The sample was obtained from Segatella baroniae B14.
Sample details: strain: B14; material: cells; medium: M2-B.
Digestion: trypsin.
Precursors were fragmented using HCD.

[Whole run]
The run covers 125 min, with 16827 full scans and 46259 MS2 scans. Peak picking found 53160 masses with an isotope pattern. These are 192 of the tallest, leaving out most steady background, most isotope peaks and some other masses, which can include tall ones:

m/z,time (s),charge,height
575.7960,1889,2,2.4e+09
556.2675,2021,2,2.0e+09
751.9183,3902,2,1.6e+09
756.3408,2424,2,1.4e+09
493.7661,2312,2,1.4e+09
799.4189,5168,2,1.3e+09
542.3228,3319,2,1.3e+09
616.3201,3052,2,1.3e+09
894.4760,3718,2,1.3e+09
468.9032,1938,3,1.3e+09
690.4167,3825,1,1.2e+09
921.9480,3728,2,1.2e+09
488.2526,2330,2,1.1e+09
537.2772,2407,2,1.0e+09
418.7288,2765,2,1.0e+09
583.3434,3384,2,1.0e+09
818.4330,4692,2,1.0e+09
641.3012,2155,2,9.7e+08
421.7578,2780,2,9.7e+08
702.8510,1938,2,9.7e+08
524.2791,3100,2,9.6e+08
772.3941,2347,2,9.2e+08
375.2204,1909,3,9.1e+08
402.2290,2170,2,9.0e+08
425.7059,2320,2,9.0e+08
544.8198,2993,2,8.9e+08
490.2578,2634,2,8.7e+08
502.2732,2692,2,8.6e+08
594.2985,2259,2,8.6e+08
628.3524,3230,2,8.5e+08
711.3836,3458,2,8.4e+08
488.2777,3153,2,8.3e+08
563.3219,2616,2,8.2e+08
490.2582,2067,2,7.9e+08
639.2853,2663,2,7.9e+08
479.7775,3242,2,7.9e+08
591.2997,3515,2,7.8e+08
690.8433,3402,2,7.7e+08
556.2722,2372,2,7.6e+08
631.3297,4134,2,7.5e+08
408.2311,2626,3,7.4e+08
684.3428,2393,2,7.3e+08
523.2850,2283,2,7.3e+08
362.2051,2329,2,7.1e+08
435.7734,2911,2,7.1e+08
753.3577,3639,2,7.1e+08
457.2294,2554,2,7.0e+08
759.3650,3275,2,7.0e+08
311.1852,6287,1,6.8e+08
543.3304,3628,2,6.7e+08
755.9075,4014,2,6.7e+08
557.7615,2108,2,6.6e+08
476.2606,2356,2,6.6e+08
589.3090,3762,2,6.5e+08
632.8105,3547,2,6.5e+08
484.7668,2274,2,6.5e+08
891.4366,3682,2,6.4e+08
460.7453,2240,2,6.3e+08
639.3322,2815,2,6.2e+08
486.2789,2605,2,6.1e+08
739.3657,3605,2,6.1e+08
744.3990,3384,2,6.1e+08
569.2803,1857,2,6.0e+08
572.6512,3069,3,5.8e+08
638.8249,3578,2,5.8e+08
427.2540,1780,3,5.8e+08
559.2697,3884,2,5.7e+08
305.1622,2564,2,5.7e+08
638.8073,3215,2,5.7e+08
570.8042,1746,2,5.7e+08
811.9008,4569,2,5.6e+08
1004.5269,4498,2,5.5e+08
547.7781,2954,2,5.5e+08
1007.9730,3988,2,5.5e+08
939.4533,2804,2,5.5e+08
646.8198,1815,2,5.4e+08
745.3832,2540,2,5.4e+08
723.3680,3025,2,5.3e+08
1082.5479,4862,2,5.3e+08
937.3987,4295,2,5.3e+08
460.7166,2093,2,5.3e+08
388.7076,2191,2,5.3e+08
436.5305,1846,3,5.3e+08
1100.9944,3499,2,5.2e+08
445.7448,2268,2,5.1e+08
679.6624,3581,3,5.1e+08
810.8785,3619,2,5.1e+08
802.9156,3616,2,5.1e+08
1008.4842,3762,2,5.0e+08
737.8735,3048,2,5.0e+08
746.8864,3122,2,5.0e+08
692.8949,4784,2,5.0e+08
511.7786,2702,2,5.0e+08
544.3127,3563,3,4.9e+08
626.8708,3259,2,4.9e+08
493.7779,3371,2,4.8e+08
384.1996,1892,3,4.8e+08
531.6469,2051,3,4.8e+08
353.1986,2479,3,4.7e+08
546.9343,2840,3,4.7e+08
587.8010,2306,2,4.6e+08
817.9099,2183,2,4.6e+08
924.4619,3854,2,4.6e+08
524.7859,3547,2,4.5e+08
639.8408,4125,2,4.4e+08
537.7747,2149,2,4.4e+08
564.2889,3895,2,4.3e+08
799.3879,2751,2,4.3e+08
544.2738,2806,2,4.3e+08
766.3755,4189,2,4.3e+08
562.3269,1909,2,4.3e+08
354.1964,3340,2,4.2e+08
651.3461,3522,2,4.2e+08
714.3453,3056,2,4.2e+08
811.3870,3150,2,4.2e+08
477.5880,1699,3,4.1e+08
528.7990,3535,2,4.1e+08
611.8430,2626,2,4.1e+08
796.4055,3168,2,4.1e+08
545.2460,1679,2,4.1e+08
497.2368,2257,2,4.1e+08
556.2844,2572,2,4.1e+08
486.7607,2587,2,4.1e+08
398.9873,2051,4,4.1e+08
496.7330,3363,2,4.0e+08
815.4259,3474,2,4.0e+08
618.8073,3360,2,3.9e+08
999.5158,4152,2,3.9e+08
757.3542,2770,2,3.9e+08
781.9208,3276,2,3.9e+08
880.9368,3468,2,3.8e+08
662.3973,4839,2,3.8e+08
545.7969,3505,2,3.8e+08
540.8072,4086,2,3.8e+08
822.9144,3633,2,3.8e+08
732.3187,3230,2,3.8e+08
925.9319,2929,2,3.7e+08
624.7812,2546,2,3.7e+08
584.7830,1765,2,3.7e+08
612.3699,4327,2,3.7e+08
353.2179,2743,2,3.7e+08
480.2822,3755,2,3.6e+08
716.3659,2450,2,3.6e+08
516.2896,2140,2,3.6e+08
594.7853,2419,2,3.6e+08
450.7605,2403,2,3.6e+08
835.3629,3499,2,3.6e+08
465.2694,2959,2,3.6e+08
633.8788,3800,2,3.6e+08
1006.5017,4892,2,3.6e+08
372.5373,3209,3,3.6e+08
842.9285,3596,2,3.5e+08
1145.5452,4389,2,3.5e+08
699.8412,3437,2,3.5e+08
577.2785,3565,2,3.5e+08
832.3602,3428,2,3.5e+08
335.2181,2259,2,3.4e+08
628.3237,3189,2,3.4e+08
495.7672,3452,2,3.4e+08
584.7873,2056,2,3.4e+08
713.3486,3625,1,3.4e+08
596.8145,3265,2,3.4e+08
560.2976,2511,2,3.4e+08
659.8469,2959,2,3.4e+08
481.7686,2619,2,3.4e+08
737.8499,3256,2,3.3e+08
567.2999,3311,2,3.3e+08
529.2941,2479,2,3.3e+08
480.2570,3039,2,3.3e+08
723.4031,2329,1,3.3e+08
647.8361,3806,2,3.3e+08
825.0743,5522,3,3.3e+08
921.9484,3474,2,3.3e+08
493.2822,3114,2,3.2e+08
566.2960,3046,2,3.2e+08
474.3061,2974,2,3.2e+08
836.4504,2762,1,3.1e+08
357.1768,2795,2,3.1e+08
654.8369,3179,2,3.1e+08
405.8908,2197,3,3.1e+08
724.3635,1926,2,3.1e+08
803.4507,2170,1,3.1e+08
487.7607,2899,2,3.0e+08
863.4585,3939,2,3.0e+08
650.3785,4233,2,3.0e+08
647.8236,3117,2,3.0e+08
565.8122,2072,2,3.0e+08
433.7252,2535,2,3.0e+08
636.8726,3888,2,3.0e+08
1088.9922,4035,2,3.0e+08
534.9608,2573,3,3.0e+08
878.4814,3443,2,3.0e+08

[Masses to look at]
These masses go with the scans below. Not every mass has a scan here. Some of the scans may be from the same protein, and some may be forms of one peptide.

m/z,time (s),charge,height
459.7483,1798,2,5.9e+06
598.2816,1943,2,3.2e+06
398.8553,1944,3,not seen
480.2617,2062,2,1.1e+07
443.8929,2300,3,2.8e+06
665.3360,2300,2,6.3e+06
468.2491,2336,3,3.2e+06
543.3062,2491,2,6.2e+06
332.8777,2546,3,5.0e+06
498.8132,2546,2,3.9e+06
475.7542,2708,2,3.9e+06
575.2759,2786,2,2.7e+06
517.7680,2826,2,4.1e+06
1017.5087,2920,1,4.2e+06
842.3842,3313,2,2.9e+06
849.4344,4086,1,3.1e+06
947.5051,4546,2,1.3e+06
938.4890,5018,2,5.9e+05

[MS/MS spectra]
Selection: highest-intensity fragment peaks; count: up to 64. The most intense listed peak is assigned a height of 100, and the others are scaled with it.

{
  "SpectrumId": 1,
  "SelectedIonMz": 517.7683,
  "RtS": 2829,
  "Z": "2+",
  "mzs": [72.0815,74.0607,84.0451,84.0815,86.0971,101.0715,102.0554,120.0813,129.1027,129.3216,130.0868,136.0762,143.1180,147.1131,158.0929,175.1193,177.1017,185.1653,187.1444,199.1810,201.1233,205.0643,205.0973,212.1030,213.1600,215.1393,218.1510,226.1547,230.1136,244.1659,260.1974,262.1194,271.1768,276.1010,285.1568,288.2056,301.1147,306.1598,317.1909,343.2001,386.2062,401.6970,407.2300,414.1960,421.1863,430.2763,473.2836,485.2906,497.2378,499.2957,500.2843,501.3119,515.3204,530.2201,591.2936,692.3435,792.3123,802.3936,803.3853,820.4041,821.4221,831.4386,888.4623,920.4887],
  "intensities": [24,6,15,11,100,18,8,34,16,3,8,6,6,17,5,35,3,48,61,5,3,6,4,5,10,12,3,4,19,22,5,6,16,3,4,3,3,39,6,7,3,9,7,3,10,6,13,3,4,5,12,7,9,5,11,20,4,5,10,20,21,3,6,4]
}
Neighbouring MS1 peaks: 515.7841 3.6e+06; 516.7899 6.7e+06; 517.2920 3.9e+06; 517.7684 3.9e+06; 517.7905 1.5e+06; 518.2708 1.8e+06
Top candidate: TLQTGIDMR [high, 99%]
Protein: Xyl3B (PBR_0906, D5KJA4, Segatella baroniae)
Annotation: 175.1193 is y1, 306.1598 is y2, 421.1863 is y3, 591.2936 is y5, 692.3435 is y6, 820.4041 is y7, 215.1393 is b2, 343.2001 is b3, 158.0929 is y1-NH3, 802.3936 is y7-H2O, 401.6970 is y7-H2O++, 74.0607 is a1, 187.1444 is a2, 212.1030 is int(QT-H2O), 230.1136 is int(QT), 84.0451 is immonium Q-NH3, 86.0971 is immonium L/I, 101.0715 is immonium Q

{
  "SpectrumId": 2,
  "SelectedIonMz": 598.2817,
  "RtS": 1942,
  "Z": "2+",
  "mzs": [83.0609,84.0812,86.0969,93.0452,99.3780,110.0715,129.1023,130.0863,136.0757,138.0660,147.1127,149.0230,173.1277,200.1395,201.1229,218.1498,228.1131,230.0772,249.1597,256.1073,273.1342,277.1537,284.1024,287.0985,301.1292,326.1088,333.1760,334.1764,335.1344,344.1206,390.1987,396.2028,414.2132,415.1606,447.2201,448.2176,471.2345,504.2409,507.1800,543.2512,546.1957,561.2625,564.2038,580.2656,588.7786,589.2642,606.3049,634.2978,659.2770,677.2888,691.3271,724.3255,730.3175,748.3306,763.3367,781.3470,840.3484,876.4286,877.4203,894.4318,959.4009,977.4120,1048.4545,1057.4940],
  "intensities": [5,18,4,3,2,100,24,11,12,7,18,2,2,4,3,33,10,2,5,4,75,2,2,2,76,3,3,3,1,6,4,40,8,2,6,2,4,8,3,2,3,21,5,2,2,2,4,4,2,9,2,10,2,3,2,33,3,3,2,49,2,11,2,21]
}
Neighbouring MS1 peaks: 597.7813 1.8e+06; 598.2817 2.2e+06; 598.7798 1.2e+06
Top candidate: HYLGYGGGGDAK with an M+1 precursor [high, 99%]
Protein: Xyl3B (PBR_0906, D5KJA4, Segatella baroniae)
Annotation: 147.1127 is y1, 218.1498 is y2, 333.1760 is y3, 390.1987 is y4, 447.2201 is y5, 504.2409 is y6, 561.2625 is y7, 724.3255 is y8, 781.3470 is y9, 894.4318 is y10, 1057.4940 is y11, 301.1292 is b2, 414.2132 is b3, 471.2345 is b4, 634.2978 is b5, 977.4120 is b10, 1048.4545 is b11, 129.1023 is y1-H2O, 130.0863 is y1-NH3, 200.1395 is y2-H2O, 201.1229 is y2-NH3, 543.2512 is y7-H2O, 763.3367 is y9-H2O, 876.4286 is y10-H2O, 396.2028 is b3-H2O, 959.4009 is b10-H2O, 273.1342 is a2, 606.3049 is a5, 588.7786 is precursor-H2O++, 589.2642 is precursor-NH3++, 230.0772 is int(GGD), 249.1597 is int(YL-CO), 277.1537 is int(YL), 287.0985 is int(GGGD), 334.1764 is int(YLG), 335.1344 is int(GYGG), 84.0812 is immonium K-NH3, 86.0969 is immonium L/I, 110.0715 is immonium H, 136.0757 is immonium Y

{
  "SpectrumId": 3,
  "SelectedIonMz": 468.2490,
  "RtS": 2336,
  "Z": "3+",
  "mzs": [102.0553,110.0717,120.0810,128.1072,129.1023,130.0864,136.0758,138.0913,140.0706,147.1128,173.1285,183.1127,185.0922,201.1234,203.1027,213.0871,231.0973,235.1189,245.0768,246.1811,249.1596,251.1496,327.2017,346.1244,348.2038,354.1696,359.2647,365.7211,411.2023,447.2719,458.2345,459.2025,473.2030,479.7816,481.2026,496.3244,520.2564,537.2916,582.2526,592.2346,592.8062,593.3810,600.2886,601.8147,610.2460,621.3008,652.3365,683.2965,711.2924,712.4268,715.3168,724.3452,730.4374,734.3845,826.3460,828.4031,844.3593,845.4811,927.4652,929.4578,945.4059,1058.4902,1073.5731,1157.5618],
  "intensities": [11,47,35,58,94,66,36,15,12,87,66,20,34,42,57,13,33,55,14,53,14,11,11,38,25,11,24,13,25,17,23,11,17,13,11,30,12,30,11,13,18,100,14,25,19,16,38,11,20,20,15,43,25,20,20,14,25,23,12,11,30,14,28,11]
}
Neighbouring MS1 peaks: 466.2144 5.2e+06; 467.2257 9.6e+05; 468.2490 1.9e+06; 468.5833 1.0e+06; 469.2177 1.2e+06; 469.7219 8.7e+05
Top candidate: VTEDLDHPHIVK [high, 99%]
Protein: Xyl3B (PBR_0906, D5KJA4, Segatella baroniae)
Annotation: 147.1128 is y1, 246.1811 is y2, 359.2647 is y3, 496.3244 is y4, 593.3810 is y5, 730.4374 is y6, 365.7211 is y6++, 479.7816 is y8++, 1073.5731 is y9, 537.2916 is y9++, 601.8147 is y10++, 652.3365 is y11++, 201.1234 is b2, 1157.5618 is b10, 129.1023 is y1-H2O, 130.0864 is y1-NH3, 592.8062 is y10-H2O++, 183.1127 is b2-H2O, 173.1285 is a2, 203.1027 is int(TE-CO), 213.0871 is int(TE-H2O), 231.0973 is int(TE), 235.1189 is int(HP), 245.0768 is int(ED), 251.1496 is int(HI), 346.1244 is int(TED), 348.2038 is int(PHI), 447.2719 is int(PHIV), 481.2026 is int(DLDH), 102.0553 is immonium E, 110.0717 is immonium H

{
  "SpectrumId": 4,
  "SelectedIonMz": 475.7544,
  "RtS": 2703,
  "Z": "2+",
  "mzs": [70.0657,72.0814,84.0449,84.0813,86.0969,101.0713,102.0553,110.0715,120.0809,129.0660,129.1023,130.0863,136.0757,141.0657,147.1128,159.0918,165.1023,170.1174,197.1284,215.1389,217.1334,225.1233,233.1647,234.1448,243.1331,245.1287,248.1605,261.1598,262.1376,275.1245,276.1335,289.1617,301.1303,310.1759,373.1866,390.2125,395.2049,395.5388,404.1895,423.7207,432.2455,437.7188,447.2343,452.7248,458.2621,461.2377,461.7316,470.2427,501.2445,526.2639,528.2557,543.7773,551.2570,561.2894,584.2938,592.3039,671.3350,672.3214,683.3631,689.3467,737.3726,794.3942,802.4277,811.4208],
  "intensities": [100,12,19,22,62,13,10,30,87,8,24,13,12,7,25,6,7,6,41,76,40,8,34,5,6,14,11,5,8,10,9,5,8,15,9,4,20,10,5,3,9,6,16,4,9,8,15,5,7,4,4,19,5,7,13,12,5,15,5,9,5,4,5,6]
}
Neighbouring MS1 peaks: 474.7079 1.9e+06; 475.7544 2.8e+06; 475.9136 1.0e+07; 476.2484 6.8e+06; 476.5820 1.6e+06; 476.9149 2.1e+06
Top candidate: FLQEGLDK with an M+1 precursor [fairly high, 95%]
Protein: Xyl3B (PBR_0906, D5KJA4, Segatella baroniae)
Annotation: 147.1128 is y1, 262.1376 is y2, 432.2455 is y4, 561.2894 is y5, 689.3467 is y6, 802.4277 is y7, 261.1598 is b2, 129.1023 is y1-H2O, 130.0863 is y1-NH3, 672.3214 is y6-NH3, 671.3350 is b6-NH3, 233.1647 is a2, 84.0449 is immonium E-H2O, 84.0813 is immonium K-NH3, 86.0969 is immonium L/I, 101.0713 is immonium Q, 102.0553 is immonium E, 120.0809 is immonium F

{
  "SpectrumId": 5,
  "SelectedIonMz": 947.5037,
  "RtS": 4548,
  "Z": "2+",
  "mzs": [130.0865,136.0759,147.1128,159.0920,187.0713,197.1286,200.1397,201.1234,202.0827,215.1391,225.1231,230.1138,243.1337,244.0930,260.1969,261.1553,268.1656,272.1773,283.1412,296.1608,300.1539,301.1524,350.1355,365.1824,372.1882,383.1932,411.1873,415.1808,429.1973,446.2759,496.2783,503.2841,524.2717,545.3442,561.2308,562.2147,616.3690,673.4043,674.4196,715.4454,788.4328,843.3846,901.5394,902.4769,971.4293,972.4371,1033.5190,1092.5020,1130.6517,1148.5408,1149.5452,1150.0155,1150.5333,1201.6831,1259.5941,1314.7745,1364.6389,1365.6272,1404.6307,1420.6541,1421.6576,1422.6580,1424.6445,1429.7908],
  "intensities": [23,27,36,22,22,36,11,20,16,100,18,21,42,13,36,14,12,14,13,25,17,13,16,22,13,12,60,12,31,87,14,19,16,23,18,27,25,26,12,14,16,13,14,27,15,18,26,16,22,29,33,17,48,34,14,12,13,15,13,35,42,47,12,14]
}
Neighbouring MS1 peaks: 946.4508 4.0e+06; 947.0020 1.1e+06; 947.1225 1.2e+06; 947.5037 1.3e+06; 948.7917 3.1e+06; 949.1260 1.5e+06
Top candidate: QTAYDIATQSVVLLENK with an M+1 precursor [high, 99%]
Protein: Xyl3B (PBR_0906, D5KJA4, Segatella baroniae)
Annotation: 147.1128 is y1, 261.1553 is y2, 503.2841 is y4, 616.3690 is y5, 715.4454 is y6, 901.5394 is y8, 1130.6517 is y10, 1201.6831 is y11, 1314.7745 is y12, 1429.7908 is y13, 230.1138 is b2, 301.1524 is b3, 130.0865 is y1-NH3, 372.1882 is y3-H2O, 283.1412 is b3-H2O, 561.2308 is b5-H2O, 562.2147 is b5-NH3, 300.1539 is int(DIA), 350.1355 is int(AYD), 136.0759 is immonium Y

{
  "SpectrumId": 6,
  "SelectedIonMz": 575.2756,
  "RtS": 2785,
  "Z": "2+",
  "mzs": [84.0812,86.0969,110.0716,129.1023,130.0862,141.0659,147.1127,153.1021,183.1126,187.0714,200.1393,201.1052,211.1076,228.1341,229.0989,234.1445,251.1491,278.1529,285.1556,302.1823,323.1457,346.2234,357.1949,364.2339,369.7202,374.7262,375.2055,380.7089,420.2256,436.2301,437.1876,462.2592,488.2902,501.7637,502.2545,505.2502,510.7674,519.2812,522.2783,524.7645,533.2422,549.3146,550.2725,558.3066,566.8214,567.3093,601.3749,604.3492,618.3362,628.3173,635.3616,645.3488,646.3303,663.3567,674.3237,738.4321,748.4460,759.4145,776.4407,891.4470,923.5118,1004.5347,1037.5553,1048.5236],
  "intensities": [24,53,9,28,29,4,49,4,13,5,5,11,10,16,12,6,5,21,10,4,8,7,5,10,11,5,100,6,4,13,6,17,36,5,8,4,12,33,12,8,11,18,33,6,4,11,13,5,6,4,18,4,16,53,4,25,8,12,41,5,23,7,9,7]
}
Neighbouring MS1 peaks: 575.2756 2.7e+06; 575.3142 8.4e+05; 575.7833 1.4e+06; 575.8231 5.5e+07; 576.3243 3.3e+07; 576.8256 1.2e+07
Top candidate: ADETEALAMAK [fairly high, 90%]
Protein: Xyl3B (PBR_0906, D5KJA4, Segatella baroniae)
Annotation: 147.1127 is y1, 420.2256 is y4, 604.3492 is y6, 187.0714 is b2, 129.1023 is y1-H2O, 130.0862 is y1-NH3, 200.1393 is y2-H2O, 84.0812 is immonium K-NH3, 86.0969 is immonium L/I
Looks chimeric with: LNGQHILPMK [z=2] - 228.1341 is b2, 278.1529 is y2, 285.1556 is b3, 375.2055 is y3, 488.2902 is y4, 550.2725 is b5, 601.3749 is y5, 663.3567 is b6, 738.4321 is y6, 776.4407 is b7, 923.5118 is y8, 1004.5347 is b9, 1037.5553 is y9

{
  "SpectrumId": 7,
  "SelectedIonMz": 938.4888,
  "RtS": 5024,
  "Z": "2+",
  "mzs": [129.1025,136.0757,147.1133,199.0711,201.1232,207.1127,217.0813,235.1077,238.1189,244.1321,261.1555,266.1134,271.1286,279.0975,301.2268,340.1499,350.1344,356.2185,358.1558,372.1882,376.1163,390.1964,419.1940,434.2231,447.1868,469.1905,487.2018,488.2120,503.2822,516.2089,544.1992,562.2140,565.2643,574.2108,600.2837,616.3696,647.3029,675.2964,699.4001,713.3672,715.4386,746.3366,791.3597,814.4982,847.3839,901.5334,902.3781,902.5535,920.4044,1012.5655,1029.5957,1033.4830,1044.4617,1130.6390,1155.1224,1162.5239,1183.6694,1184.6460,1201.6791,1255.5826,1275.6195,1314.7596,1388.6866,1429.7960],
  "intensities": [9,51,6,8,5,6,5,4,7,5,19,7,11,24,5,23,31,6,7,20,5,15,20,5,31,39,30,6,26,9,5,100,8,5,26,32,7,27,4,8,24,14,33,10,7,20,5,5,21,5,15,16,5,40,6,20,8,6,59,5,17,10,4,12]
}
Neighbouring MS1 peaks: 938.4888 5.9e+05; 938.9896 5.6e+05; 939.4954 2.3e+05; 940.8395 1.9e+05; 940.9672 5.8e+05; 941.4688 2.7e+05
Top candidate: [Gln->pyro-Glu]-QTAYDIATQSVVLLENK [high, 99%]
Protein: Xyl3B (PBR_0906, D5KJA4, Segatella baroniae)
Annotation: 147.1133 is y1, 261.1555 is y2, 390.1964 is y3, 503.2822 is y4, 616.3696 is y5, 715.4386 is y6, 814.4982 is y7, 901.5334 is y8, 1029.5957 is y9, 1130.6390 is y10, 1201.6791 is y11, 1314.7596 is y12, 1429.7960 is y13, 447.1868 is b4, 562.2140 is b5, 675.2964 is b6, 746.3366 is b7, 847.3839 is b8, 129.1025 is y1-H2O, 244.1321 is y2-NH3, 372.1882 is y3-H2O, 1012.5655 is y9-NH3, 1183.6694 is y11-H2O, 1184.6460 is y11-NH3, 266.1134 is b3-H2O, 544.1992 is b5-H2O, 1044.4617 is b10-H2O, 419.1940 is a4, 647.3029 is a6, 207.1127 is int(AY-CO), 235.1077 is int(AY), 279.0975 is int(YD), 350.1344 is int(AYD), 356.2185 is int(LLE), 136.0757 is immonium Y

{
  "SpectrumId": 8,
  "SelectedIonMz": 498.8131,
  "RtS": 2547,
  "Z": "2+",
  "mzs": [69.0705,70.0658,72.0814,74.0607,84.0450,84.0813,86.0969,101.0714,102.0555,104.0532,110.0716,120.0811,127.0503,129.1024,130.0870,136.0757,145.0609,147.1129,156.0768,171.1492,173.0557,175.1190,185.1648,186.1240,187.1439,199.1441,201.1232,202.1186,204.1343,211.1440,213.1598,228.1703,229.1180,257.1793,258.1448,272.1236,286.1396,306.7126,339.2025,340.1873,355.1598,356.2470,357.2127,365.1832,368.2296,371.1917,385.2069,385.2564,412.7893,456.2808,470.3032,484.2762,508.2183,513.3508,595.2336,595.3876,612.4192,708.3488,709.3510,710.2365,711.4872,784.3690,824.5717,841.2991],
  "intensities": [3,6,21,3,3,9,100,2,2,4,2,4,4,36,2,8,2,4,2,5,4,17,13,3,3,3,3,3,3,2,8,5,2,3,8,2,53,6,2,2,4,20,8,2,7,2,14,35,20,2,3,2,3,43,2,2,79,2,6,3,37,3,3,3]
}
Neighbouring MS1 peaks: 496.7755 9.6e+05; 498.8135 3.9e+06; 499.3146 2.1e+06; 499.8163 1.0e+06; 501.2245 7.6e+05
Top candidate: GDIVVKPLR [high, 99%]
Protein: Xyl3B (PBR_0906, D5KJA4, Segatella baroniae)
Annotation: 175.1190 is y1, 385.2564 is y3, 513.3508 is y4, 257.1793 is y4++, 612.4192 is y5, 306.7126 is y5++, 711.4872 is y6, 356.2470 is y6++, 824.5717 is y7, 412.7893 is y7++, 470.3032 is y8++, 173.0557 is b2, 286.1396 is b3, 385.2069 is b4, 484.2762 is b5, 368.2296 is y3-NH3, 595.3876 is y5-NH3, 145.0609 is a2, 258.1448 is a3, 357.2127 is a4, 456.2808 is a5, 171.1492 is int(VV-CO), 185.1648 is int(IV-CO), 199.1441 is int(VV), 201.1232 is int(DI-CO), 211.1440 is int(PL), 213.1598 is int(IV), 228.1703 is int(VK), 229.1180 is int(DI), 70.0658 is immonium P, 72.0814 is immonium V, 84.0813 is immonium K-NH3, 86.0969 is immonium L/I

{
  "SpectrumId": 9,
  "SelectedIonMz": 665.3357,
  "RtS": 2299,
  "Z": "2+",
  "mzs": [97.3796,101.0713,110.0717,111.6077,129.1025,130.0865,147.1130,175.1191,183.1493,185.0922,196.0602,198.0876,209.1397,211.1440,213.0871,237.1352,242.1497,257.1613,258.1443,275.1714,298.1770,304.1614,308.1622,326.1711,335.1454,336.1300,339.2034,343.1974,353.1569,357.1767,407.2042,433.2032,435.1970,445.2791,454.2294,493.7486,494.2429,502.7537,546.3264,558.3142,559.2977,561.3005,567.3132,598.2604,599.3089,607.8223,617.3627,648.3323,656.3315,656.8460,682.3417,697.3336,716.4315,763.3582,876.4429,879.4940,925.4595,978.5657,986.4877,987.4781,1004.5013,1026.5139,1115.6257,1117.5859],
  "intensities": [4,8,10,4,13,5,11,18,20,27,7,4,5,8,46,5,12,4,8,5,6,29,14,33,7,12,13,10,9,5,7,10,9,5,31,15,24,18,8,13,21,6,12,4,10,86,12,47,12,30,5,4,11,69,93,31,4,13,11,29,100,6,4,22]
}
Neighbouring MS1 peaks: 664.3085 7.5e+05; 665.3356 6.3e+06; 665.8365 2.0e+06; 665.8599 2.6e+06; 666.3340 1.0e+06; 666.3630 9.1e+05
Top candidate: DPIQLDSKEER [high, 99%]
Protein: Xyl3B (PBR_0906, D5KJA4, Segatella baroniae)
Annotation: 175.1191 is y1, 304.1614 is y2, 433.2032 is y3, 561.3005 is y4, 648.3323 is y5, 763.3582 is y6, 876.4429 is y7, 1004.5013 is y8, 502.7537 is y8++, 1117.5859 is y9, 559.2977 is y9++, 607.8223 is y10++, 213.0871 is b2, 326.1711 is b3, 454.2294 is b4, 567.3132 is b5, 682.3417 is b6, 1026.5139 is b9, 986.4877 is y8-H2O, 987.4781 is y8-NH3, 493.7486 is y8-H2O++, 494.2429 is y8-NH3++, 599.3089 is y10-NH3++, 308.1622 is b3-H2O, 185.0922 is a2, 298.1770 is a3, 656.3315 is precursor-H2O++, 183.1493 is int(PI-CO), 211.1440 is int(PI), 242.1497 is int(IQ), 258.1443 is int(KE), 339.2034 is int(PIQ), 357.1767 is int(QLD), 101.0713 is immonium Q
Looks chimeric with: QSHVYVATGLQK [z=2] - 147.1130 is y1, 275.1714 is y2, 353.1569 is b3, 445.2791 is y4, 546.3264 is y5, 617.3627 is y6, 716.4315 is y7, 879.4940 is y8, 978.5657 is y9, 1115.6257 is y10

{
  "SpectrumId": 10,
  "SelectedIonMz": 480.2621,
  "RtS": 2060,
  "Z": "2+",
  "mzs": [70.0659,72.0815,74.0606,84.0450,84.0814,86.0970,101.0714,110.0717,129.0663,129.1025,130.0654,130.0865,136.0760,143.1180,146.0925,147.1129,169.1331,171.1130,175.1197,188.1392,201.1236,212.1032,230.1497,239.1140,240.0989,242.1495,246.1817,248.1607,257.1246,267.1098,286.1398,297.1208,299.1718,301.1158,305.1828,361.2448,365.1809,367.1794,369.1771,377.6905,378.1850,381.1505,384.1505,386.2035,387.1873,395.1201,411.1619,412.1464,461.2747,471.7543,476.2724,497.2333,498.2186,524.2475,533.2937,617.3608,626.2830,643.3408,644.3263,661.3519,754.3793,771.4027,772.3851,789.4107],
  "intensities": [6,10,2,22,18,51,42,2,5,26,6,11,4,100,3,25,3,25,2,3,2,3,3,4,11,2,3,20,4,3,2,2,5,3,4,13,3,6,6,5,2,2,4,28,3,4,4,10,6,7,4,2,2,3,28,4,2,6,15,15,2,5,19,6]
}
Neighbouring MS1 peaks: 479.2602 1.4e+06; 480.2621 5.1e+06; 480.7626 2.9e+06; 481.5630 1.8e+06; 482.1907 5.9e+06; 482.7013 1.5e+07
Top candidate: GLQQGDLTK [high, 99%]
Protein: Xyl3B (PBR_0906, D5KJA4, Segatella baroniae)
Annotation: 147.1129 is y1, 248.1607 is y2, 361.2448 is y3, 476.2724 is y4, 533.2937 is y5, 661.3519 is y6, 789.4107 is y7, 171.1130 is b2, 299.1718 is b3, 129.1025 is y1-H2O, 130.0865 is y1-NH3, 230.1497 is y2-H2O, 643.3408 is y6-H2O, 644.3263 is y6-NH3, 771.4027 is y7-H2O, 772.3851 is y7-NH3, 386.2035 is y7-H2O++, 143.1180 is a2, 242.1495 is int(LQ), 257.1246 is int(QQ), 286.1398 is int(GDL), 301.1158 is int(QGD), 387.1873 is int(GDLT), 74.0606 is immonium T, 84.0450 is immonium Q-NH3, 84.0814 is immonium K-NH3, 86.0970 is immonium L/I, 101.0714 is immonium Q

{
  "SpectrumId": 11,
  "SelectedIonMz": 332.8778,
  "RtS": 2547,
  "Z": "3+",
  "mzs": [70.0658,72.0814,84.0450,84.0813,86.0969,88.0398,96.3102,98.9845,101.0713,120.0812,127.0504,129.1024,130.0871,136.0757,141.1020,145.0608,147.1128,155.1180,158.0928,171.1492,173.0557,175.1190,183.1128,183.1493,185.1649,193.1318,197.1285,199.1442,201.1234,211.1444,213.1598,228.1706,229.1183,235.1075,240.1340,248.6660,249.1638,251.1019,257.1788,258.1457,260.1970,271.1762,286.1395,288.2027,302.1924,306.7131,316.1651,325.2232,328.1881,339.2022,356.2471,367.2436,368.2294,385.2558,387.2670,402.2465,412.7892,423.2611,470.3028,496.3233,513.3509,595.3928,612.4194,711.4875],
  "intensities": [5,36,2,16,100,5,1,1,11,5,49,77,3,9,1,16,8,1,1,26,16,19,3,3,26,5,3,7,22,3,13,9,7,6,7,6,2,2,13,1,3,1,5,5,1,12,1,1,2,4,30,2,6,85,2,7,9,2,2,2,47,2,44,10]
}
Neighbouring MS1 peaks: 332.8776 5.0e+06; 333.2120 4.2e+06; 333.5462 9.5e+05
Same neutral mass as scan 8, at another charge and at about the same time. The peaks in common include that scan's y4, y4++, y5, y5++, y6, y6++, y7++ and y8++.
Top candidate: GDIVVKPLR [high, 99%]
Protein: Xyl3B (PBR_0906, D5KJA4, Segatella baroniae)
Annotation: 175.1190 is y1, 288.2027 is y2, 385.2558 is y3, 193.1318 is y3++, 513.3509 is y4, 257.1788 is y4++, 612.4194 is y5, 306.7131 is y5++, 711.4875 is y6, 356.2471 is y6++, 412.7892 is y7++, 470.3028 is y8++, 173.0557 is b2, 286.1395 is b3, 158.0928 is y1-NH3, 271.1762 is y2-NH3, 367.2436 is y3-H2O, 368.2294 is y3-NH3, 496.3233 is y4-NH3, 248.6660 is y4-NH3++, 595.3928 is y5-NH3, 145.0608 is a2, 258.1457 is a3, 171.1492 is int(VV-CO), 183.1493 is int(PL-CO), 185.1649 is int(IV-CO), 199.1442 is int(VV), 201.1234 is int(DI-CO), 211.1444 is int(PL), 213.1598 is int(IV), 228.1706 is int(VK), 229.1183 is int(DI), 325.2232 is int(VKP), 328.1881 is int(DIV), 70.0658 is immonium P, 72.0814 is immonium V, 84.0813 is immonium K-NH3, 86.0969 is immonium L/I, 88.0398 is immonium D

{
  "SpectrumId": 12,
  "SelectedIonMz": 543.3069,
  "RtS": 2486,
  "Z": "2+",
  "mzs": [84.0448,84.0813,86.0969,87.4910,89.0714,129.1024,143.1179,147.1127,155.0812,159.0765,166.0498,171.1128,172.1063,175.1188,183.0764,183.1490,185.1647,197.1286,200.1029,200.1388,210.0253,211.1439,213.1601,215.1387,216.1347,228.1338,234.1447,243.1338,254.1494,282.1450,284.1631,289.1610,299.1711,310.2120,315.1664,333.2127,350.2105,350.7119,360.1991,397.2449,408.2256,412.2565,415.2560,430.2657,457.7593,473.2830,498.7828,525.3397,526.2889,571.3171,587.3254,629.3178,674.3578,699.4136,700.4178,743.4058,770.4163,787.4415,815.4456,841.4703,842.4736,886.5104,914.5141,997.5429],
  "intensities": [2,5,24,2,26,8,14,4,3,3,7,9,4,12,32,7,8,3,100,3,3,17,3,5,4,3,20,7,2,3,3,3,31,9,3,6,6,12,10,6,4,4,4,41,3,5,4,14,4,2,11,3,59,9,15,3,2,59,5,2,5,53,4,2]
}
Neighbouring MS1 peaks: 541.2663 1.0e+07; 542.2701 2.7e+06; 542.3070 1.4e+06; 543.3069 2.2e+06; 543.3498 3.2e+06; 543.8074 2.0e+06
Top candidate: AQVISNIANR [high, 99%]
Protein: Xyl3B (PBR_0906, D5KJA4, Segatella baroniae)
Annotation: 175.1188 is y1, 289.1610 is y2, 360.1991 is y3, 473.2830 is y4, 587.3254 is y5, 674.3578 is y6, 787.4415 is y7, 886.5104 is y8, 200.1029 is b2, 299.1711 is b3, 412.2565 is b4, 770.4163 is y7-NH3, 997.5429 is y9-NH3, 498.7828 is y9-H2O++, 183.0764 is b2-NH3, 282.1450 is b3-NH3, 172.1063 is a2, 185.1647 is int(VI-CO), 200.1388 is int(QV-CO), 213.1601 is int(VI), 228.1338 is int(QV), 315.1664 is int(ISN), 84.0448 is immonium Q-NH3, 86.0969 is immonium L/I

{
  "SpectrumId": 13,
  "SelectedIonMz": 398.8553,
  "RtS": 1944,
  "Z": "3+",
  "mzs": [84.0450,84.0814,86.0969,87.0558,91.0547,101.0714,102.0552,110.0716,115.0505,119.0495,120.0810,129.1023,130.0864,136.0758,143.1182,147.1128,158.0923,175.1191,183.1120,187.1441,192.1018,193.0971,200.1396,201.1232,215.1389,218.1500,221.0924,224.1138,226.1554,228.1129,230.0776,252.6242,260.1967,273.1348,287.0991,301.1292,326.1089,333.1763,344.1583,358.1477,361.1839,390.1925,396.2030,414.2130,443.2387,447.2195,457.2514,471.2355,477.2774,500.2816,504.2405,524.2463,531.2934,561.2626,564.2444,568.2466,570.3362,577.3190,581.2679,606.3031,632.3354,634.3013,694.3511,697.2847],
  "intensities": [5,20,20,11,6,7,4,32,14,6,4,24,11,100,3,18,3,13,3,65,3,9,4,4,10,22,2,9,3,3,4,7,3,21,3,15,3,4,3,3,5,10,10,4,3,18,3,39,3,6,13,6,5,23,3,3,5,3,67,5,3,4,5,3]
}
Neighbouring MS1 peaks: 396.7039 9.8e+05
Top candidate: HYLGYGGGGDAK [high, 99%]
Protein: Xyl3B (PBR_0906, D5KJA4, Segatella baroniae)
Annotation: 147.1128 is y1, 218.1500 is y2, 333.1763 is y3, 447.2195 is y5, 224.1138 is y5++, 504.2405 is y6, 252.6242 is y6++, 561.2626 is y7, 301.1292 is b2, 414.2130 is b3, 471.2355 is b4, 634.3013 is b5, 129.1023 is y1-H2O, 130.0864 is y1-NH3, 200.1396 is y2-H2O, 201.1232 is y2-NH3, 396.2030 is b3-H2O, 273.1348 is a2, 443.2387 is a4, 606.3031 is a5, 87.0558 is int(GG-CO), 115.0505 is int(GG), 193.0971 is int(GY-CO), 221.0924 is int(GY), 230.0776 is int(GGD), 287.0991 is int(GGGD), 84.0814 is immonium K-NH3, 86.0969 is immonium L/I, 110.0716 is immonium H, 136.0758 is immonium Y

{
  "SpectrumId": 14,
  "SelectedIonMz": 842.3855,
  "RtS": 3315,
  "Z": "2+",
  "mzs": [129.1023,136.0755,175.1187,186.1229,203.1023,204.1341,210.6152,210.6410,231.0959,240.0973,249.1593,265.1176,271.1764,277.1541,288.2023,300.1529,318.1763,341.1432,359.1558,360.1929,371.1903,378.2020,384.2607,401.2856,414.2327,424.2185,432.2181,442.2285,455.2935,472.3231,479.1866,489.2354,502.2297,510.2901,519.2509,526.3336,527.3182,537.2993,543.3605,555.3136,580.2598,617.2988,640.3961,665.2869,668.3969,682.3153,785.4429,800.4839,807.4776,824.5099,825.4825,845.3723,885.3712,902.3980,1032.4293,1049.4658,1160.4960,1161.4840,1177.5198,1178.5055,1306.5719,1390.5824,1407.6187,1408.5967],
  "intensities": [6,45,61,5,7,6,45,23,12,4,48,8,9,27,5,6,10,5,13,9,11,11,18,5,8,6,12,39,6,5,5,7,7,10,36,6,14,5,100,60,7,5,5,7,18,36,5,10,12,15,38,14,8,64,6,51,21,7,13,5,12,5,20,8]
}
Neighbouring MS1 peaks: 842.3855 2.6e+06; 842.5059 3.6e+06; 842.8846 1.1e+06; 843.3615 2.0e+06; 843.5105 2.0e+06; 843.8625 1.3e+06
Top candidate: LYTEQFGYYSNNGK [high, 99%]
Protein: Xyl3B (PBR_0906, D5KJA4, Segatella baroniae)
Annotation: 204.1341 is y2, 318.1763 is y3, 432.2181 is y4, 519.2509 is y5, 682.3153 is y6, 845.3723 is y7, 902.3980 is y8, 1049.4658 is y9, 1177.5198 is y10, 1306.5719 is y11, 1407.6187 is y12, 277.1541 is b2, 378.2020 is b3, 129.1023 is y1-H2O, 186.1229 is y2-H2O, 502.2297 is y5-NH3, 665.2869 is y6-NH3, 885.3712 is y8-NH3, 1032.4293 is y9-NH3, 1160.4960 is y10-NH3, 580.2598 is y10-H2O++, 1390.5824 is y12-NH3, 360.1929 is b3-H2O, 489.2354 is b4-H2O, 617.2988 is b5-H2O, 249.1593 is a2, 203.1023 is int(TE-CO), 231.0959 is int(TE), 265.1176 is int(YT), 341.1432 is int(TEQ-H2O), 359.1558 is int(TEQ), 479.1866 is int(YSNN), 136.0755 is immonium Y

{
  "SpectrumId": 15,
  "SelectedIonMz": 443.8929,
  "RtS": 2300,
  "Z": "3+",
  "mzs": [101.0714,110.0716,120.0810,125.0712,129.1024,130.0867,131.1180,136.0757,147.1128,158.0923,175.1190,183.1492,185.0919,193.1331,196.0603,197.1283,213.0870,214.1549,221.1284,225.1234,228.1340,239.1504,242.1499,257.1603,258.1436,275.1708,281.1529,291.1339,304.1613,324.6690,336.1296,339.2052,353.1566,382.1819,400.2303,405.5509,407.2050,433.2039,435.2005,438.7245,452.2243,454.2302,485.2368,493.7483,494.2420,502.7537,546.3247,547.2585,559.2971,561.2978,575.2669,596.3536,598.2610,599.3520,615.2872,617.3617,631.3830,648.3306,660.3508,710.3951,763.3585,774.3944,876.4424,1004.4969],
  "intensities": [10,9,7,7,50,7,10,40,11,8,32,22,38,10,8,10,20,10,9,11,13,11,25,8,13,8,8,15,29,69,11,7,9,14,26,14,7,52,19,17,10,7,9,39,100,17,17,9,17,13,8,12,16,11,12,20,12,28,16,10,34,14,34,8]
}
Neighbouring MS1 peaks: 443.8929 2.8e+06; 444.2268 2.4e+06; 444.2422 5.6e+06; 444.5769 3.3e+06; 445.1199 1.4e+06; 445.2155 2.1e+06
The same neutral mass as scan 9, in a different charge state and at about the same time. Recurring here: scan 9's y3, y4, y5, y6, y7, y8, y8++ and y9++.
Top candidate: DPIQLDSKEER [high, 99%]
Protein: Xyl3B (PBR_0906, D5KJA4, Segatella baroniae)
Annotation: 175.1190 is y1, 304.1613 is y2, 433.2039 is y3, 561.2978 is y4, 281.1529 is y4++, 648.3306 is y5, 324.6690 is y5++, 763.3585 is y6, 382.1819 is y6++, 876.4424 is y7, 438.7245 is y7++, 1004.4969 is y8, 502.7537 is y8++, 559.2971 is y9++, 405.5509 is y10+++, 213.0870 is b2, 454.2302 is b4, 158.0923 is y1-NH3, 493.7483 is y8-H2O++, 494.2420 is y8-NH3++, 185.0919 is a2, 214.1549 is int(IQ-CO), 242.1499 is int(IQ), 258.1436 is int(KE), 339.2052 is int(PIQ), 101.0714 is immonium Q
Looks chimeric with: QSHVYVATGLQK [z=3] - 147.1128 is y1, 275.1708 is y2, 353.1566 is b3, 452.2243 is b4, 546.3247 is y5, 615.2872 is b5, 617.3617 is y6

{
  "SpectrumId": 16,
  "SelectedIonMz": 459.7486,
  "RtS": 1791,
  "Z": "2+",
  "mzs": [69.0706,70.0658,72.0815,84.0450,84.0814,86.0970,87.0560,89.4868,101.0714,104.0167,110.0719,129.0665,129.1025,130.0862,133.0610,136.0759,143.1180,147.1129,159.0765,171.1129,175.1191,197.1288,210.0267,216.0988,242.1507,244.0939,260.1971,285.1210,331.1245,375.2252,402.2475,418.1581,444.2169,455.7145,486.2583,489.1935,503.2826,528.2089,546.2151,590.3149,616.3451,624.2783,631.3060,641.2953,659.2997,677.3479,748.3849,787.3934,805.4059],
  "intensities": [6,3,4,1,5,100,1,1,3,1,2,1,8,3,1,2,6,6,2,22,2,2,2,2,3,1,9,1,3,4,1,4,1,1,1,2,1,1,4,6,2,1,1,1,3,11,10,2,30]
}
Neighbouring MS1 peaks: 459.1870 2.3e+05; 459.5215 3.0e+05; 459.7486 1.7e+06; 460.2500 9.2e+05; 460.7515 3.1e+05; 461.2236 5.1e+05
Top candidate: IGASSQDIK [high, 99%]
Protein: Xyl3B (PBR_0906, D5KJA4, Segatella baroniae)
Annotation: 147.1129 is y1, 260.1971 is y2, 375.2252 is y3, 503.2826 is y4, 590.3149 is y5, 677.3479 is y6, 748.3849 is y7, 805.4059 is y8, 171.1129 is b2, 242.1507 is b3, 659.2997 is b7, 129.1025 is y1-H2O, 130.0862 is y1-NH3, 486.2583 is y4-NH3, 787.3934 is y8-H2O, 641.2953 is b7-H2O, 143.1180 is a2, 631.3060 is a7, 129.0665 is int(GA), 159.0765 is int(AS), 216.0988 is int(SQ), 244.0939 is int(QD), 331.1245 is int(SQD), 418.1581 is int(SSQD), 84.0450 is immonium Q-NH3, 84.0814 is immonium K-NH3, 86.0970 is immonium L/I, 101.0714 is immonium Q

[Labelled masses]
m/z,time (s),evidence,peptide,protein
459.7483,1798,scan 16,IGASSQDIK,Xyl3B (D5KJA4)
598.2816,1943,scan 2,HYLGYGGGGDAK with an M+1 precursor,Xyl3B (D5KJA4)
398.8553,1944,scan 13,HYLGYGGGGDAK,Xyl3B (D5KJA4)
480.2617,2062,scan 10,GLQQGDLTK,Xyl3B (D5KJA4)
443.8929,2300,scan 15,DPIQLDSKEER,Xyl3B (D5KJA4)
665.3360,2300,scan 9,DPIQLDSKEER,Xyl3B (D5KJA4)
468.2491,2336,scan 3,VTEDLDHPHIVK,Xyl3B (D5KJA4)
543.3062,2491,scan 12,AQVISNIANR,Xyl3B (D5KJA4)
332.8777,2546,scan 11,GDIVVKPLR,Xyl3B (D5KJA4)
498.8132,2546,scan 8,GDIVVKPLR,Xyl3B (D5KJA4)
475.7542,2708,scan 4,FLQEGLDK with an M+1 precursor,Xyl3B (D5KJA4)
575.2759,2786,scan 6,ADETEALAMAK,Xyl3B (D5KJA4)
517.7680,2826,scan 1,TLQTGIDMR,Xyl3B (D5KJA4)
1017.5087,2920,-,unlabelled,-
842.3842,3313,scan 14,LYTEQFGYYSNNGK,Xyl3B (D5KJA4)
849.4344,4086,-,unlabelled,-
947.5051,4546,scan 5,QTAYDIATQSVVLLENK with an M+1 precursor,Xyl3B (D5KJA4)
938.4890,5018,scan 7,[Gln->pyro-Glu]-QTAYDIATQSVVLLENK,Xyl3B (D5KJA4)

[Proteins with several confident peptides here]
- Scans 1, 2, 3, 4, 5, 6, 7, 8, 9, 10, 11, 12, 13, 14, 15 and 16: 12 peptides of Xyl3B (PBR_0906, D5KJA4, Segatella baroniae). These scans cover residues 147-155, 199-207, 215-226, 323-330, 365-392, 432-443, 498-508, 562-571, 715-728, 742-750 and 759-767 of its 776 residues.